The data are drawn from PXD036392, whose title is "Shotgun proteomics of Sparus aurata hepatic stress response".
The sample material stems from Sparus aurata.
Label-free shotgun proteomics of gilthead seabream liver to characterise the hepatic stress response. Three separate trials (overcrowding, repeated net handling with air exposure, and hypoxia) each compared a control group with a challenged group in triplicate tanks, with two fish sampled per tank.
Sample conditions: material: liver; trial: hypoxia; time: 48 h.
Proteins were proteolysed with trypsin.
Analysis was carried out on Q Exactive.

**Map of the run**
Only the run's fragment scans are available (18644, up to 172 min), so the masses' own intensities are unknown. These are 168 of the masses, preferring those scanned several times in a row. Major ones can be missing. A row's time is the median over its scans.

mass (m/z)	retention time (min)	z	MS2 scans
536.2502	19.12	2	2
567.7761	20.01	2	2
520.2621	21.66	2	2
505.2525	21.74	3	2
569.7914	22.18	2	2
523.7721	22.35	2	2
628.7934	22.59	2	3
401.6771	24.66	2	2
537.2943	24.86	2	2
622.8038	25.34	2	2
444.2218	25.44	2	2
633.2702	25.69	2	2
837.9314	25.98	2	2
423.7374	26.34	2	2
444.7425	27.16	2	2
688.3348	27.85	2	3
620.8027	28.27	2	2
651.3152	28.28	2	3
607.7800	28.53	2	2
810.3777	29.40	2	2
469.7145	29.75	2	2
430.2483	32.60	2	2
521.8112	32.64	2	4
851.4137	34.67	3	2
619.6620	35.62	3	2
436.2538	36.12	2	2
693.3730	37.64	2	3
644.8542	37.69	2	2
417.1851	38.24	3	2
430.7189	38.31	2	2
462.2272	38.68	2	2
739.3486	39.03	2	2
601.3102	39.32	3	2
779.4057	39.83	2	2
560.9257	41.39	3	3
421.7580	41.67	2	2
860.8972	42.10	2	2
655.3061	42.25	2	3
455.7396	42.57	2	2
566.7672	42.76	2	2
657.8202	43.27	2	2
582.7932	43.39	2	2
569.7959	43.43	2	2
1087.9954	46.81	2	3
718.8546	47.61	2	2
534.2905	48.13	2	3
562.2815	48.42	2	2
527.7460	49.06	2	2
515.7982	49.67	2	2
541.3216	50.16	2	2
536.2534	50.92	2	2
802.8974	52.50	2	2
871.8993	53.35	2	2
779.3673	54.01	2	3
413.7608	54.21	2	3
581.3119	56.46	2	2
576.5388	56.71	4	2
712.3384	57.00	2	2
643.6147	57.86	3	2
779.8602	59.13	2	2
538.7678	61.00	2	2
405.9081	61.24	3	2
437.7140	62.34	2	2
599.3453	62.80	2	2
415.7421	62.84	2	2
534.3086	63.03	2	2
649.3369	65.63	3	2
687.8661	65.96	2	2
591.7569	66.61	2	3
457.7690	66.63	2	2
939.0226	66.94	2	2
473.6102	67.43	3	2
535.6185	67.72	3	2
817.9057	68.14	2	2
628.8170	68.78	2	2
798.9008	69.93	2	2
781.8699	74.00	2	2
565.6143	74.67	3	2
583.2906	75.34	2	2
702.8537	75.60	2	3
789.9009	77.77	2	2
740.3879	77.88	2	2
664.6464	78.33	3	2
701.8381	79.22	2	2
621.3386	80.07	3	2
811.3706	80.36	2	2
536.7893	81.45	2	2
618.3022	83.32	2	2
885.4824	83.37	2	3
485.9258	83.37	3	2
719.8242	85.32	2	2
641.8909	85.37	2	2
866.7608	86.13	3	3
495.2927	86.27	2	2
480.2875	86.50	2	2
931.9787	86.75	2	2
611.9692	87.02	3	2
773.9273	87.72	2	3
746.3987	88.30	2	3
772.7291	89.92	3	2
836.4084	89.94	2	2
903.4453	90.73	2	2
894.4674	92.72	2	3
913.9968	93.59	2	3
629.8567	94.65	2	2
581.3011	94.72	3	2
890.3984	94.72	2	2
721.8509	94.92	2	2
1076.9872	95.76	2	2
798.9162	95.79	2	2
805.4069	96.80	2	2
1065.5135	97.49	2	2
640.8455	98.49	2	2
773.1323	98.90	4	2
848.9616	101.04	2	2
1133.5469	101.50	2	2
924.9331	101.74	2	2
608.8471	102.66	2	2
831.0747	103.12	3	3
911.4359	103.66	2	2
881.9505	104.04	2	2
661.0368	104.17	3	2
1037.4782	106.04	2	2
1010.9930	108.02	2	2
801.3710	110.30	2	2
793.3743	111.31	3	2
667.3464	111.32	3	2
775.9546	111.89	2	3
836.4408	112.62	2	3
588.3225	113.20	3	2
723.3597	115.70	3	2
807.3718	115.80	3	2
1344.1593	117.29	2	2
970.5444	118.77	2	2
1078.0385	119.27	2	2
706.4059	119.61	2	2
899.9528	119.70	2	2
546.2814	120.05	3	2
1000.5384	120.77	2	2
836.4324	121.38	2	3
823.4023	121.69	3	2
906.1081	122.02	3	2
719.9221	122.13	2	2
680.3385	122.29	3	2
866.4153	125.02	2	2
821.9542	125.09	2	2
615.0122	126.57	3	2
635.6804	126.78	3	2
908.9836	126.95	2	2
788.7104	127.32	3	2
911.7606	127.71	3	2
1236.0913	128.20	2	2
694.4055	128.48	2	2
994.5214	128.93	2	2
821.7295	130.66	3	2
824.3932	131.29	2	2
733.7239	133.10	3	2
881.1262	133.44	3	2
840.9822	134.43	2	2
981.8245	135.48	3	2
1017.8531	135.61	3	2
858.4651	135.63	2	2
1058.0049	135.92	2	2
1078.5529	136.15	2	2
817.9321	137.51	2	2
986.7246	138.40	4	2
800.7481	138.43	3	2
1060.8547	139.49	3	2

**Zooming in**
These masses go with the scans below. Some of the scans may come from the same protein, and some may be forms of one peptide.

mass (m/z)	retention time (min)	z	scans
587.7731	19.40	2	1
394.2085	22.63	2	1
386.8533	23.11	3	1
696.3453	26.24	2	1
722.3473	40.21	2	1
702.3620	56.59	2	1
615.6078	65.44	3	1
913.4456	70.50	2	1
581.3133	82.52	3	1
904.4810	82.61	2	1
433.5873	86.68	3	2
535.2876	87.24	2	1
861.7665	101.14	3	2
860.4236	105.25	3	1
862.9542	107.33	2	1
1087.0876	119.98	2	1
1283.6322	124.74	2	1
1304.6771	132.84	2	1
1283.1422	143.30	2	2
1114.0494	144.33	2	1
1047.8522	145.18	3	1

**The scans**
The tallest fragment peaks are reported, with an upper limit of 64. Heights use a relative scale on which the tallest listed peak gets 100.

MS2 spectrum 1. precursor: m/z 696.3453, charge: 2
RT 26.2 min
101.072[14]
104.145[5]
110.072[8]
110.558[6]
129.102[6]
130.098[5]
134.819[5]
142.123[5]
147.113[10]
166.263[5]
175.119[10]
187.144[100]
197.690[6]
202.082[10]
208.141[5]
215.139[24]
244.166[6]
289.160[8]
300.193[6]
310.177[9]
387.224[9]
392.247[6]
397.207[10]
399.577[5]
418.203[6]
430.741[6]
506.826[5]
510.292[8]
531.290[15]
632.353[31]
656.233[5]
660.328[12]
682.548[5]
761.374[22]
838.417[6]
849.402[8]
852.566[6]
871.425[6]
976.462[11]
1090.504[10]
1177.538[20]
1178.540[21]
Fragment ions: 175.119 (y1 +R), 289.160 (y2 +N), 418.203 (y3 +E), 531.290 (y4 +L), 660.328 (y5 +E), 761.374 (y6 +T), 976.462 (y8 +SQ), 1090.504 (y9 +N), 1177.538 (y10 +S), 215.139 (b2 +TI), 871.425 (y7-H2O), 187.144 (a2), 202.082 (internal-SN), 101.072 (Imm-Q), 1178.540 (y10 isotope)
Candidates: {"TISNSQTELENR": "90%"}
Source protein: Golgin subfamily A member 5 (GOLGA5, A0A671XFX6)

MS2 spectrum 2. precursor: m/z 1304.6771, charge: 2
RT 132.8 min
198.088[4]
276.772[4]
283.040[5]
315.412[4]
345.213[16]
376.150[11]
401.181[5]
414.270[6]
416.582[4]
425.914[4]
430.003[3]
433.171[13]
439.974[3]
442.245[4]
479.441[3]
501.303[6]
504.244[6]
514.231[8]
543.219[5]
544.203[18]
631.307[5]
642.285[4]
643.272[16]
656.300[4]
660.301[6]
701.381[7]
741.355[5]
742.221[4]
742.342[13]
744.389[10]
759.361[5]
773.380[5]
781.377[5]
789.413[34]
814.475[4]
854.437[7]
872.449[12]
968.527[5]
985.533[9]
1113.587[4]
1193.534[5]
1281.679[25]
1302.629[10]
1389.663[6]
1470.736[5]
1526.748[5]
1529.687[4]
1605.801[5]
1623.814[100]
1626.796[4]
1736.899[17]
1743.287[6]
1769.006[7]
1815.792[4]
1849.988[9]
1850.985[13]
Fragment ions: 414.270 (y4), 501.303 (y5 +S), 701.381 (y7 +AE), 1281.679 (y13), 1623.814 (y17), 1736.899 (y18 +L), 1849.988 (y19 +L), 660.301 (b6), 759.361 (b7 +V), 872.449 (b8 +L), 985.533 (b9 +L), 1605.801 (y17-H2O), 543.219 (b5-H2O), 544.203 (b5-NH3), 642.285 (b6-H2O), 643.272 (b6-NH3), 741.355 (b7-H2O), 742.342 (b7-NH3), 854.437 (b8-H2O), 376.150 (internal-PYD), 433.171 (internal-GPYD), 1850.985 (y19 isotope)
Candidates: {"QGPYDVVLLPGGMPGAQNLAESPAVK": "90%"}
Source protein: protein deglycase (PARK7, A0A671VZE2)
Probable co-eluting peptide: TLTLTDFLAEDSPGGGSSAPPSYPTK [z=2] - 345.213 (y3), 789.413 (y7), 1302.629 (y14), 1389.663 (y15)

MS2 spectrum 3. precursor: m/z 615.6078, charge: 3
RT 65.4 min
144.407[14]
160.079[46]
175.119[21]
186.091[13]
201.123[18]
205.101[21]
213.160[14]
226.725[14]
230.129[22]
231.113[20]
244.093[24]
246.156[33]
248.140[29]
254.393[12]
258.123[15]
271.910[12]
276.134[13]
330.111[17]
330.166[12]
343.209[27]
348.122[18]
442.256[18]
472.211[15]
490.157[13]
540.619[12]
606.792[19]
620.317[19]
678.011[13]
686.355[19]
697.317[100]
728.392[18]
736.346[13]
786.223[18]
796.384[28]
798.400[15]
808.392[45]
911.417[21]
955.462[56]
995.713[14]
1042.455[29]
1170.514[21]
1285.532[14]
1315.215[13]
Fragment ions: 175.119 (y1 +R), 472.211 (y3 +HC[Carbamidomethyl]), 697.317 (y5 +PQ), 796.384 (y6 +V), 911.417 (y7 +D), 1042.455 (y8 +M), 1170.514 (y9 +Q), 1285.532 (y10 +D), 348.122 (b3 +MTD), 330.111 (b3-H2O), 205.101 (a2), 330.166 (internal-TDI), 490.157 (internal-DQMD)
Candidates: {"MTDIVDQMDVPQHC[Carbamidomethyl]R": "99%"}
Source protein: Phytanoyl-CoA dioxygenase domain-containing protein 1 (PHYHD1, A0A671W6S3)

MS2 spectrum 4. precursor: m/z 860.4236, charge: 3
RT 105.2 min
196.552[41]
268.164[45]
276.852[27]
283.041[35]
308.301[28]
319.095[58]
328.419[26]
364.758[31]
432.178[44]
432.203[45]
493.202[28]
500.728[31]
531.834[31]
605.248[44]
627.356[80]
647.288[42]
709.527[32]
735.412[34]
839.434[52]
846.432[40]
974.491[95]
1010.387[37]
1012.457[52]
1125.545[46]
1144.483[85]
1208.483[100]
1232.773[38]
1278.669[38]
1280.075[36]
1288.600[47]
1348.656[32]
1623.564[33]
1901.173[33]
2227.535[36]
Fragment ions: no assignments
Candidates: not identified

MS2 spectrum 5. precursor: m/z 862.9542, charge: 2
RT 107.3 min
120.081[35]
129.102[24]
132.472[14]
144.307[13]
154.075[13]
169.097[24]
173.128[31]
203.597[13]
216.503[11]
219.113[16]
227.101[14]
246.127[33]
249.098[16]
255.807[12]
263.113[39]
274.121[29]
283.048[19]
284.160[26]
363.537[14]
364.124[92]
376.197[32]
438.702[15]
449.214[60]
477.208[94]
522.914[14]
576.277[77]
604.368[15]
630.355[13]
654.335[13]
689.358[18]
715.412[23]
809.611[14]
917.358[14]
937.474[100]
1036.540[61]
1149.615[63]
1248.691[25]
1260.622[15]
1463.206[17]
Fragment ions: 630.355 (y6), 937.474 (y9 +GYS), 1036.540 (y10 +V), 1149.615 (y11 +I), 1248.691 (y12 +V), 249.098 (b2 +[Gln->pyro-Glu]-QH), 364.124 (b3 +D), 477.208 (b4 +I), 576.277 (b5 +V), 689.358 (b6 +I), 449.214 (a4)
Candidates: {"[Gln->pyro-Glu]-QHDIVIVGYSPLGTSR": "90%"}
Source protein: NADP-dependent oxidoreductase domain-containing protein (LOC115595426, A0A671V8K8)

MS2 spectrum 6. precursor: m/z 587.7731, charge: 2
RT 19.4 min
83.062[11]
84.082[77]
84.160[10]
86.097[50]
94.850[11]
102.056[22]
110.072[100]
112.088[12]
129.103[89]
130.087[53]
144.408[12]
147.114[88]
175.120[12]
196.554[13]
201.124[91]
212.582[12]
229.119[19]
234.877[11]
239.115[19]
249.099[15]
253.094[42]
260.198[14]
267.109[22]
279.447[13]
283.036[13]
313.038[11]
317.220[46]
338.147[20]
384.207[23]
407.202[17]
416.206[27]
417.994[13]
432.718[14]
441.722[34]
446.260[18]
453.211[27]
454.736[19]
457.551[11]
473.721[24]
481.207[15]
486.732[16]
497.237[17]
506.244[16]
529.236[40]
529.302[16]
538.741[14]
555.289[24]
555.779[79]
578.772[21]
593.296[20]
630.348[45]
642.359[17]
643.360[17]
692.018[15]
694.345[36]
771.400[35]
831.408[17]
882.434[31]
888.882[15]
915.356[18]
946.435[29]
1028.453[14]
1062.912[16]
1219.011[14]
Fragment ions: 147.114 (y1 +K), 260.198 (y2 +L), 317.220 (y3 +G), 446.260 (y4 +E), 593.296 (y5 +M[Oxidation]), 694.345 (y6 +T), 831.408 (y7 +H), 416.206 (y7^2+), 946.435 (y8 +D), 473.721 (y8^2+), 229.119 (b2 +VE), 481.207 (b4 +DH), 915.356 (b8), 129.103 (y1-H2O), 130.087 (y1-NH3), 529.302 (y5-CH4SO), 630.348 (y6-CH4SO), 384.207 (y7-CH4SO^2+), 407.202 (y7-H2O^2+), 882.434 (y8-CH4SO), 441.722 (y8-CH4SO^2+), 529.236 (y9-H2O^2+), 201.124 (a2), 453.211 (a4), 555.779 (precursor-CH4SO^2+), 578.772 (precursor-H2O^2+), 239.115 (internal-HT), 253.094 (internal-DH), 84.082 (Imm-K-NH3), 86.097 (Imm-L/I), 102.056 (Imm-E), 110.072 (Imm-H)
Candidates: {"VEDHTM[Oxidation]EGLK": "99%"}
Source protein: Very long-chain specific acyl-CoA dehydrogenase, mitochondrial (ACADVL, A0A671WET0)

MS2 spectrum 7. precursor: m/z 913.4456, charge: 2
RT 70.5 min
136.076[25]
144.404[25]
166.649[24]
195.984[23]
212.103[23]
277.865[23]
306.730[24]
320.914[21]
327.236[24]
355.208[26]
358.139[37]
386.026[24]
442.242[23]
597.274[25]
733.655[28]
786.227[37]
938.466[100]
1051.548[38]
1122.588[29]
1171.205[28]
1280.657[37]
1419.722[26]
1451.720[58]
Fragment ions: 938.466 (y9), 1051.548 (y10 +I), 1122.588 (y11 +A), 1280.657 (y13 +GT), 1451.720 (y15 +GN), 212.103 (b2 +NP), 358.139 (b3-NH3), 136.076 (Imm-Y)
Candidates: {"NPYGNGTAIFTTNGATAR": "90%"}
Source protein: Methylmalonate-semialdehyde/malonate-semialdehyde dehydrogenase [acylating], mitochondrial (ALDH6A1, A0A671UE45)

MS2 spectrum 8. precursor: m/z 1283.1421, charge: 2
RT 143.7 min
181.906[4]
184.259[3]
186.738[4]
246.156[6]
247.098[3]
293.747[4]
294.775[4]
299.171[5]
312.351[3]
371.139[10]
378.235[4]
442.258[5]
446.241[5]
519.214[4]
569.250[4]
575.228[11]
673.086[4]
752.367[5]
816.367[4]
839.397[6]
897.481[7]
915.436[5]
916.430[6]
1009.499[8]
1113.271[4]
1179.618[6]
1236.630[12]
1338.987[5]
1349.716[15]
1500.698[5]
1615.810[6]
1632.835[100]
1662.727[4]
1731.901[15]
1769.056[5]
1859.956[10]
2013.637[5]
Fragment ions: 246.156 (y2 +AR), 752.367 (y6), 839.397 (y7 +S), 1009.499 (y9 +GL), 1179.618 (y11 +GL), 1236.630 (y12 +G), 1349.716 (y13 +L), 1632.835 (y16 +PAD), 1731.901 (y17 +V), 1859.956 (y18 +Q), 1615.810 (y16-NH3), 371.139 (b4-H2O), 575.228 (b6-H2O), 816.367 (b8-H2O), 915.436 (b9-H2O), 916.430 (b9-NH3), 299.171 (internal-GLQ), 446.241 (internal-FGLQ)
Candidates: {"EMGAFGLQVPADLGGLGLSNTQYAR": "90%"}
Source protein: Very long-chain specific acyl-CoA dehydrogenase, mitochondrial (ACADVL, A0A671WET0)

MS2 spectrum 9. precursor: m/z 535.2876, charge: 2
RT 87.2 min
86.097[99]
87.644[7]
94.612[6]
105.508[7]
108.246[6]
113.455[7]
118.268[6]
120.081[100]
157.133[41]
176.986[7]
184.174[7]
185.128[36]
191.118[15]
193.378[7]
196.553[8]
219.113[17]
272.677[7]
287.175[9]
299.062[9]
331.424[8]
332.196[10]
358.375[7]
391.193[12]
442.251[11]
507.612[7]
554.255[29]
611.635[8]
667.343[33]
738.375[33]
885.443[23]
Fragment ions: 554.255 (y4), 667.343 (y5 +L), 738.375 (y6 +A), 885.443 (y7 +F), 185.128 (b2 +LA), 332.196 (b3 +F), 157.133 (a2), 191.118 (internal-AF-CO), 219.113 (internal-AF), 86.097 (Imm-L/I), 120.081 (Imm-F)
Candidates: {"LAFALSERY": "99%"}
Source protein: Alpha-1 globin (LOC115576217, Q19LH3)

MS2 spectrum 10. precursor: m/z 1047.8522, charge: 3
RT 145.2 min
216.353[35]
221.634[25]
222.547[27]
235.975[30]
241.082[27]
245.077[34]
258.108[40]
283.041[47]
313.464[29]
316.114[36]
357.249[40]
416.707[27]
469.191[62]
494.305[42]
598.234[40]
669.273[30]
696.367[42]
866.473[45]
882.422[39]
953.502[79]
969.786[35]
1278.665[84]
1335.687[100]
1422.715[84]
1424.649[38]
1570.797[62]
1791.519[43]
Fragment ions: 357.249 (y3 +PLK), 494.305 (y4 +H), 696.367 (y6 +SD), 866.473 (y8 +GI), 953.502 (y9 +S), 1278.665 (y12 +PDL), 1335.687 (y13 +G), 1422.715 (y14 +S), 258.108 (b2 +QE), 241.082 (b2-NH3), 469.191 (b4-NH3), 598.234 (b5-NH3), 669.273 (b6-NH3), 882.422 (b8-H2O), 245.077 (internal-DE), 316.114 (internal-DEA)
Candidates: {"QELDEALTNMGLGSLFSGPDLSGISDHPLK": "90%"}
Source protein: Serpin domain-containing protein (serpinf2a, A0A671VGU4)

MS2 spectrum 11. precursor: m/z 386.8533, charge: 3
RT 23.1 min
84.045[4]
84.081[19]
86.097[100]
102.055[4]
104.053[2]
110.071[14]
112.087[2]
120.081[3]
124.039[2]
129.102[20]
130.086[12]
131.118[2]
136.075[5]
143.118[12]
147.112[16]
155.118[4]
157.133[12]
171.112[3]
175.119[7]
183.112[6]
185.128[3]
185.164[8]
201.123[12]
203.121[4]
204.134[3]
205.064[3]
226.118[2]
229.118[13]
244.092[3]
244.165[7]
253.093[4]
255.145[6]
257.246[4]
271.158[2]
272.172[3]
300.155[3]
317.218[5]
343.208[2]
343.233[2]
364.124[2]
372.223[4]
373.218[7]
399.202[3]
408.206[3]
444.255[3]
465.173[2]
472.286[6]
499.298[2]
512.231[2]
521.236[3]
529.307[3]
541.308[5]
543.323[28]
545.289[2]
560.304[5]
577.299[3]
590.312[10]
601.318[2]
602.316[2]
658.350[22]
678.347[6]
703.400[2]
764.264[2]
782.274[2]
Compared with scan 6, this peptide measures about 15.99 Da lighter. Recurring here: scan 6's b2, y1 and y3. Shifted by that mass, divided by the ion's charge: that scan's y5 to 577.299, y6 to 678.347, y7^2+ to 408.206.
Fragment ions: 147.112 (y1 +K), 317.218 (y3 +GL), 577.299 (y5 +ME), 678.347 (y6 +T), 408.206 (y7^2+ +H), 229.118 (b2 +VE), 129.102 (y1-H2O), 130.086 (y1-NH3), 399.202 (y7-H2O^2+), 521.236 (y9-H2O^2+), 201.123 (a2), 143.118 (internal-GL-CO), 171.112 (internal-GL), 253.093 (internal-DH), 300.155 (internal-EGL), 84.045 (Imm-E-H2O), 84.081 (Imm-K-NH3), 86.097 (Imm-L/I), 102.055 (Imm-E), 104.053 (Imm-M), 110.071 (Imm-H)
Candidates: {"VEDHTMEGLK": "99%"}
Source protein: Very long-chain specific acyl-CoA dehydrogenase, mitochondrial (ACADVL, A0A671WET0)

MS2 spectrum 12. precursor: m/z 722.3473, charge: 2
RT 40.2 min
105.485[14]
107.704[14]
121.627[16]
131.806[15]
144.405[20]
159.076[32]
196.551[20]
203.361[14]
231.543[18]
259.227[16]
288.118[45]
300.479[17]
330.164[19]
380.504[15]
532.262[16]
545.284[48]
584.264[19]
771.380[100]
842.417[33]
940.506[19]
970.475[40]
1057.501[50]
Fragment ions: 545.284 (y4), 771.380 (y6 +PE), 842.417 (y7 +A), 970.475 (y9 +GA), 1057.501 (y10 +S), 159.076 (b2 +TG), 288.118 (b3 +E), 584.264 (b7-H2O)
Candidates: {"TGEVSGAAPEPC[Carbamidomethyl]IR": "99%"}
Source protein: Butyrophilin subfamily 1 member A1-like (LOC115583264, A0A671UH47)

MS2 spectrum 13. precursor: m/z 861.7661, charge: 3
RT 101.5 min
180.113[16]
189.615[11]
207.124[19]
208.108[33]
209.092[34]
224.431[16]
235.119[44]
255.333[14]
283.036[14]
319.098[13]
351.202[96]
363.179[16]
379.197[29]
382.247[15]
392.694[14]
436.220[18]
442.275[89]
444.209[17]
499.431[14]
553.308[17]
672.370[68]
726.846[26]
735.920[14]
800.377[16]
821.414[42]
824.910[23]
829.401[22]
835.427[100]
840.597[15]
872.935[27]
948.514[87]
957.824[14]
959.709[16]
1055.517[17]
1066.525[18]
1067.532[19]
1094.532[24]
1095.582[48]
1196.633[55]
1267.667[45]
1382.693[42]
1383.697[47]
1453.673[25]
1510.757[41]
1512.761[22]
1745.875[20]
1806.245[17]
Fragment ions: 442.275 (y4), 672.370 (y6 +TE), 835.427 (y7 +Y), 948.514 (y8 +L), 1095.582 (y9 +F), 1196.633 (y10 +T), 1267.667 (y11 +A), 1382.693 (y12 +D), 1510.757 (y13 +Q), 872.935 (y15^2+ +PH), 1094.532 (y20^2+), 553.308 (y5-H2O), 208.108 (b2-H2O), 209.092 (b2-NH3), 379.197 (b4-NH3), 436.220 (b5-NH3), 821.414 (b9-H2O), 1055.517 (b11-H2O), 207.124 (internal-PH-CO), 235.119 (internal-PH), 363.179 (internal-PHQ), 1383.697 (y12 isotope)
Candidates: {"QPGIGGEVTPHQDATFLYTEPLGR": "90%"}
Source protein: Phytanoyl-CoA dioxygenase domain-containing protein 1 (PHYHD1, A0A671W6S3)

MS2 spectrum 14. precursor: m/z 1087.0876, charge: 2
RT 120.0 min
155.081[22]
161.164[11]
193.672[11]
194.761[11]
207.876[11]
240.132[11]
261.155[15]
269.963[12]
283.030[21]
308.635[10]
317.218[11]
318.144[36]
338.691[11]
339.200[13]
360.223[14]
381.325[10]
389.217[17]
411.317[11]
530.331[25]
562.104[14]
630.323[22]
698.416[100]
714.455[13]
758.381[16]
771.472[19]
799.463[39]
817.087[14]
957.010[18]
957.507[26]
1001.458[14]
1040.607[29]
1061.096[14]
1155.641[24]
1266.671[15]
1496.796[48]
Fragment ions: 360.223 (y3 +VNK), 530.331 (y5 +GL), 698.416 (y7 +PA), 799.463 (y8 +T), 1040.607 (y11 +GAL), 1155.641 (y12 +D), 1496.796 (y16), 957.010 (y20^2+), 261.155 (b2 +FI), 1266.671 (y13-NH3), 155.081 (internal-PG), 318.144 (internal-PGY), 339.200 (internal-PAGL), 957.507 (y20^2+ isotope)
Candidates: {"FIPGYVGGVQDGALTPAGLVNK": "90%"}
Source protein: 7-dehydrocholesterol reductase (DHCR7, A0A671TZ88)

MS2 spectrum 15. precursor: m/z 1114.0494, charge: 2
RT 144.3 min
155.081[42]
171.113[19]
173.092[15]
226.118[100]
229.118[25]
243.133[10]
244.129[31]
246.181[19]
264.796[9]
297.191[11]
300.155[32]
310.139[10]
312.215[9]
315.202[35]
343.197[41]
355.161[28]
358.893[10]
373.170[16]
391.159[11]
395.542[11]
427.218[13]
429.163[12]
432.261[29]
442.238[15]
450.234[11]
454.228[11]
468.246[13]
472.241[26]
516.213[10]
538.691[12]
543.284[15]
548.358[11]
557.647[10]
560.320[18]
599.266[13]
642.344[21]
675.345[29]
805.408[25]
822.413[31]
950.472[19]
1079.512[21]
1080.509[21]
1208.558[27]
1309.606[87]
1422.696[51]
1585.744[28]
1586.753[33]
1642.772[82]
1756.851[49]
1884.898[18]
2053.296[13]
Fragment ions: no assignments
Candidates: unassigned

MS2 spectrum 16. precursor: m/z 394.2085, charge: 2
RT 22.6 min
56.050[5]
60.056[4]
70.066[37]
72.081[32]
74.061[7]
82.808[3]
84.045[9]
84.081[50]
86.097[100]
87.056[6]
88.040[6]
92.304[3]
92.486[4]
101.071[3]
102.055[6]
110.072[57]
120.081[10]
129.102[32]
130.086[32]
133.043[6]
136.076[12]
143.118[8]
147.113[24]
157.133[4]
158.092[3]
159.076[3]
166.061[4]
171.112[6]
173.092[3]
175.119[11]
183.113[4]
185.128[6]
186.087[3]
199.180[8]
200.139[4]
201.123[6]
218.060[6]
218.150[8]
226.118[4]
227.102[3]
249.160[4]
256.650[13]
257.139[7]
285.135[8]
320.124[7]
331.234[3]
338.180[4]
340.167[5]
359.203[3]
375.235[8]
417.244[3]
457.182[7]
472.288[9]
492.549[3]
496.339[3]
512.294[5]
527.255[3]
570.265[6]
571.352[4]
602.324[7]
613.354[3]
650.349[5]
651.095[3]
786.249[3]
Fragment ions: 147.113 (y1 +K), 218.150 (y2 +A), 331.234 (y3 +L), 650.349 (y6 +FGD), 285.135 (b2 +HF), 457.182 (b4 +GD), 570.265 (b5 +L), 129.102 (y1-H2O), 130.086 (y1-NH3), 200.139 (y2-H2O), 201.123 (y2-NH3), 257.139 (a2), 157.133 (internal-LA-CO), 185.128 (internal-LA), 320.124 (internal-FGD), 84.081 (Imm-K-NH3), 86.097 (Imm-L/I), 88.040 (Imm-D), 110.072 (Imm-H), 120.081 (Imm-F)
Candidates: {"HFGDLAK": "95%"}
Source protein: Cytochrome b-c1 complex subunit 8 (UQCRQ, A0A0F6MX78)

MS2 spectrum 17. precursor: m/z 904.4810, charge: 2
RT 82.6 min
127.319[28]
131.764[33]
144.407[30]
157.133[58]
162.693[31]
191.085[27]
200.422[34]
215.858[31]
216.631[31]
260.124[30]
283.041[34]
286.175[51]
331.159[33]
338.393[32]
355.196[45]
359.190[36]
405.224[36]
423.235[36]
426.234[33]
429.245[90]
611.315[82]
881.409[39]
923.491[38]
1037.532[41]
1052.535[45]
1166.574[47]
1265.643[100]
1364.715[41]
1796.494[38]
Fragment ions: 286.175 (y3 +PLG), 423.235 (y4 +H), 611.315 (y6 +ST), 923.491 (y10), 1037.532 (y11 +N), 1166.574 (y12 +E), 1265.643 (y13 +V), 1364.715 (y14 +V), 405.224 (y4-H2O), 355.196 (b4-H2O), 426.234 (b5-H2O), 157.133 (a2), 260.124 (internal-STA), 359.190 (internal-STAV)
Candidates: {"AISTAVVENGGVVSTHPLG": "90%"}
Source protein: Very long-chain specific acyl-CoA dehydrogenase, mitochondrial (ACADVL, A0A671WET0)

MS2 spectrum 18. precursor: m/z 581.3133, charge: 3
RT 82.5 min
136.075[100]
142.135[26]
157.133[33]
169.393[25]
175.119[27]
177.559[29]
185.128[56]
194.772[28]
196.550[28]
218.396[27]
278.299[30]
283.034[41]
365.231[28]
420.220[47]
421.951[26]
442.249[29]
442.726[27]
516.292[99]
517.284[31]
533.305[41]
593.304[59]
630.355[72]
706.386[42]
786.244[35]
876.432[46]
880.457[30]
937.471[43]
Compared with scan 5, this peptide measures about 17.02 Da heavier. Recurring here: that scan's y6 and y9. Shifted by that mass: that scan's b5 to 593.304, b6 to 706.386.
Fragment ions: 175.119 (y1 +R), 420.220 (y4 +GTS), 533.305 (y5 +L), 630.355 (y6 +P), 880.457 (y8 +YS), 937.471 (y9 +G), 593.304 (b5), 706.386 (b6 +I), 136.075 (Imm-Y)
Candidates: {"QHDIVIVGYSPLGTSR": "99%"}
Source protein: NADP-dependent oxidoreductase domain-containing protein (LOC115595426, A0A671V8K8)

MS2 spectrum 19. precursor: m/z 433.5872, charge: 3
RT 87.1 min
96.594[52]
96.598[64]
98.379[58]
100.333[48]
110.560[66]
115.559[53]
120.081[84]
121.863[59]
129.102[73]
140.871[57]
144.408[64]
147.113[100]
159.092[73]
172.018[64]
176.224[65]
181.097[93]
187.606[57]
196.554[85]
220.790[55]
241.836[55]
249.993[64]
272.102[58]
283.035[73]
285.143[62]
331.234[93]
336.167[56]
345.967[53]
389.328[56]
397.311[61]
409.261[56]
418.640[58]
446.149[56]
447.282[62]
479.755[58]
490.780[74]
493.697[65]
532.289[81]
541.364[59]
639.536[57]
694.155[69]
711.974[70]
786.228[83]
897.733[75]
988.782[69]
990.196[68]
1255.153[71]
Fragment ions: no assignments
Candidates: unidentified

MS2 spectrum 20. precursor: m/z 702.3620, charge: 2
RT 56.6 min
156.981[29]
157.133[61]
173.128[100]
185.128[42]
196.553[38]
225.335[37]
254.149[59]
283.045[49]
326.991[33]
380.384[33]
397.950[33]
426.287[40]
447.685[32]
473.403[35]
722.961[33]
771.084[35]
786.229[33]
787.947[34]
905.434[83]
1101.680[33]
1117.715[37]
Fragment ions: 905.434 (y8), 185.128 (b2 +AI), 254.149 (b3-H2O), 157.133 (a2)
Candidates: {"AISINPDSAQPYK": "60%"}
Source protein: ST13 Hsp70 interacting protein (st13, A0A671VZD4), if the peptide is right

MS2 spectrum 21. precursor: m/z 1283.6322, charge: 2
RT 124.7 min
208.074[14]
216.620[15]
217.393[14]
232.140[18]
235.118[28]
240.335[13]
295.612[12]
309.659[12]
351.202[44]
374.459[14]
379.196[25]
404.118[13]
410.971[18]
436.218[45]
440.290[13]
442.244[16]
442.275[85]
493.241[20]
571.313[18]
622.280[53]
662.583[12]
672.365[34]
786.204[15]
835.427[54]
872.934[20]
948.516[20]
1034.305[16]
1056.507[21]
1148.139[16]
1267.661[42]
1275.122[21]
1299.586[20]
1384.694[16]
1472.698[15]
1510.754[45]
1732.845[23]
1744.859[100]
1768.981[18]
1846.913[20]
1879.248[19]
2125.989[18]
Relative to scan 13, the neutral mass is about 17.03 Da lighter. Recurring here: that scan's y4, y6, y7, y8, y11, y13 and y15^2+.
Fragment ions: 232.140 (y2 +GR), 442.275 (y4 +PL), 571.313 (y5 +E), 672.365 (y6 +T), 835.427 (y7 +Y), 948.516 (y8 +L), 1267.661 (y11 +ATF), 1510.754 (y13 +QD), 1744.859 (y15 +PH), 872.934 (y15^2+), 379.196 (b4), 436.218 (b5 +G), 493.241 (b6 +G), 622.280 (b7 +E), 1056.507 (b11), 1299.586 (b13 +QD), 351.202 (a4), 1275.122 (precursor-NH3^2+), 235.118 (internal-PH)
Candidates: {"[Gln->pyro-Glu]-QPGIGGEVTPHQDATFLYTEPLGR": "99%"}
Source protein: Phytanoyl-CoA dioxygenase domain-containing protein 1 (PHYHD1, A0A671W6S3)

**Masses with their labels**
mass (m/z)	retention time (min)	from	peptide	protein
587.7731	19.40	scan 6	VEDHTM[Oxidation]EGLK	ACADVL
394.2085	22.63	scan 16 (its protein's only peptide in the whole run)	HFGDLAK	UQCRQ (rests on one peptide)
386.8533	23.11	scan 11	VEDHTMEGLK	ACADVL
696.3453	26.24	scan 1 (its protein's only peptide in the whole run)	TISNSQTELENR	GOLGA5 (rests on one peptide)
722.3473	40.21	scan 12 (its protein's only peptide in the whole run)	TGEVSGAAPEPC[Carbamidomethyl]IR	Butyrophilin subfamily 1 member A1-like (A0A671UH47) (rests on one peptide)
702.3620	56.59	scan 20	AISINPDSAQPYK (uncertain)	st13, if the peptide is right
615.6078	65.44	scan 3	MTDIVDQMDVPQHC[Carbamidomethyl]R	PHYHD1
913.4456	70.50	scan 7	NPYGNGTAIFTTNGATAR	ALDH6A1
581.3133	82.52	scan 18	QHDIVIVGYSPLGTSR	NADP-dependent oxidoreductase domain-containing protein (A0A671V8K8)
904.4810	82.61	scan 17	AISTAVVENGGVVSTHPLG	ACADVL
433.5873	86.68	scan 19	unlabelled	-
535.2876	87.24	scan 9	LAFALSERY	Alpha-1 globin (Q19LH3)
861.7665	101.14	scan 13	QPGIGGEVTPHQDATFLYTEPLGR	PHYHD1
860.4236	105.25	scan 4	unlabelled	-
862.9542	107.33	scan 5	[Gln->pyro-Glu]-QHDIVIVGYSPLGTSR	NADP-dependent oxidoreductase domain-containing protein (A0A671V8K8)
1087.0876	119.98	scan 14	FIPGYVGGVQDGALTPAGLVNK	DHCR7
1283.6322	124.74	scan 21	[Gln->pyro-Glu]-QPGIGGEVTPHQDATFLYTEPLGR	PHYHD1
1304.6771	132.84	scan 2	QGPYDVVLLPGGMPGAQNLAESPAVK	PARK7
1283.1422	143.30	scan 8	EMGAFGLQVPADLGGLGLSNTQYAR	ACADVL
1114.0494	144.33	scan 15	unlabelled	-
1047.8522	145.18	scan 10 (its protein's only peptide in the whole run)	QELDEALTNMGLGSLFSGPDLSGISDHPLK	serpinf2a (rests on one peptide)

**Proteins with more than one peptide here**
- Scans 3, 13 and 21: 2 peptides of Phytanoyl-CoA dioxygenase domain-containing protein 1 (PHYHD1, A0A671W6S3). These scans cover residues 50-64 and 160-183 of its 302 residues.
- Scans 6, 8, 11 and 17: 3 peptides of Very long-chain specific acyl-CoA dehydrogenase, mitochondrial (ACADVL, A0A671WET0). These scans cover residues 132-166 and 640-658 of its 659 residues.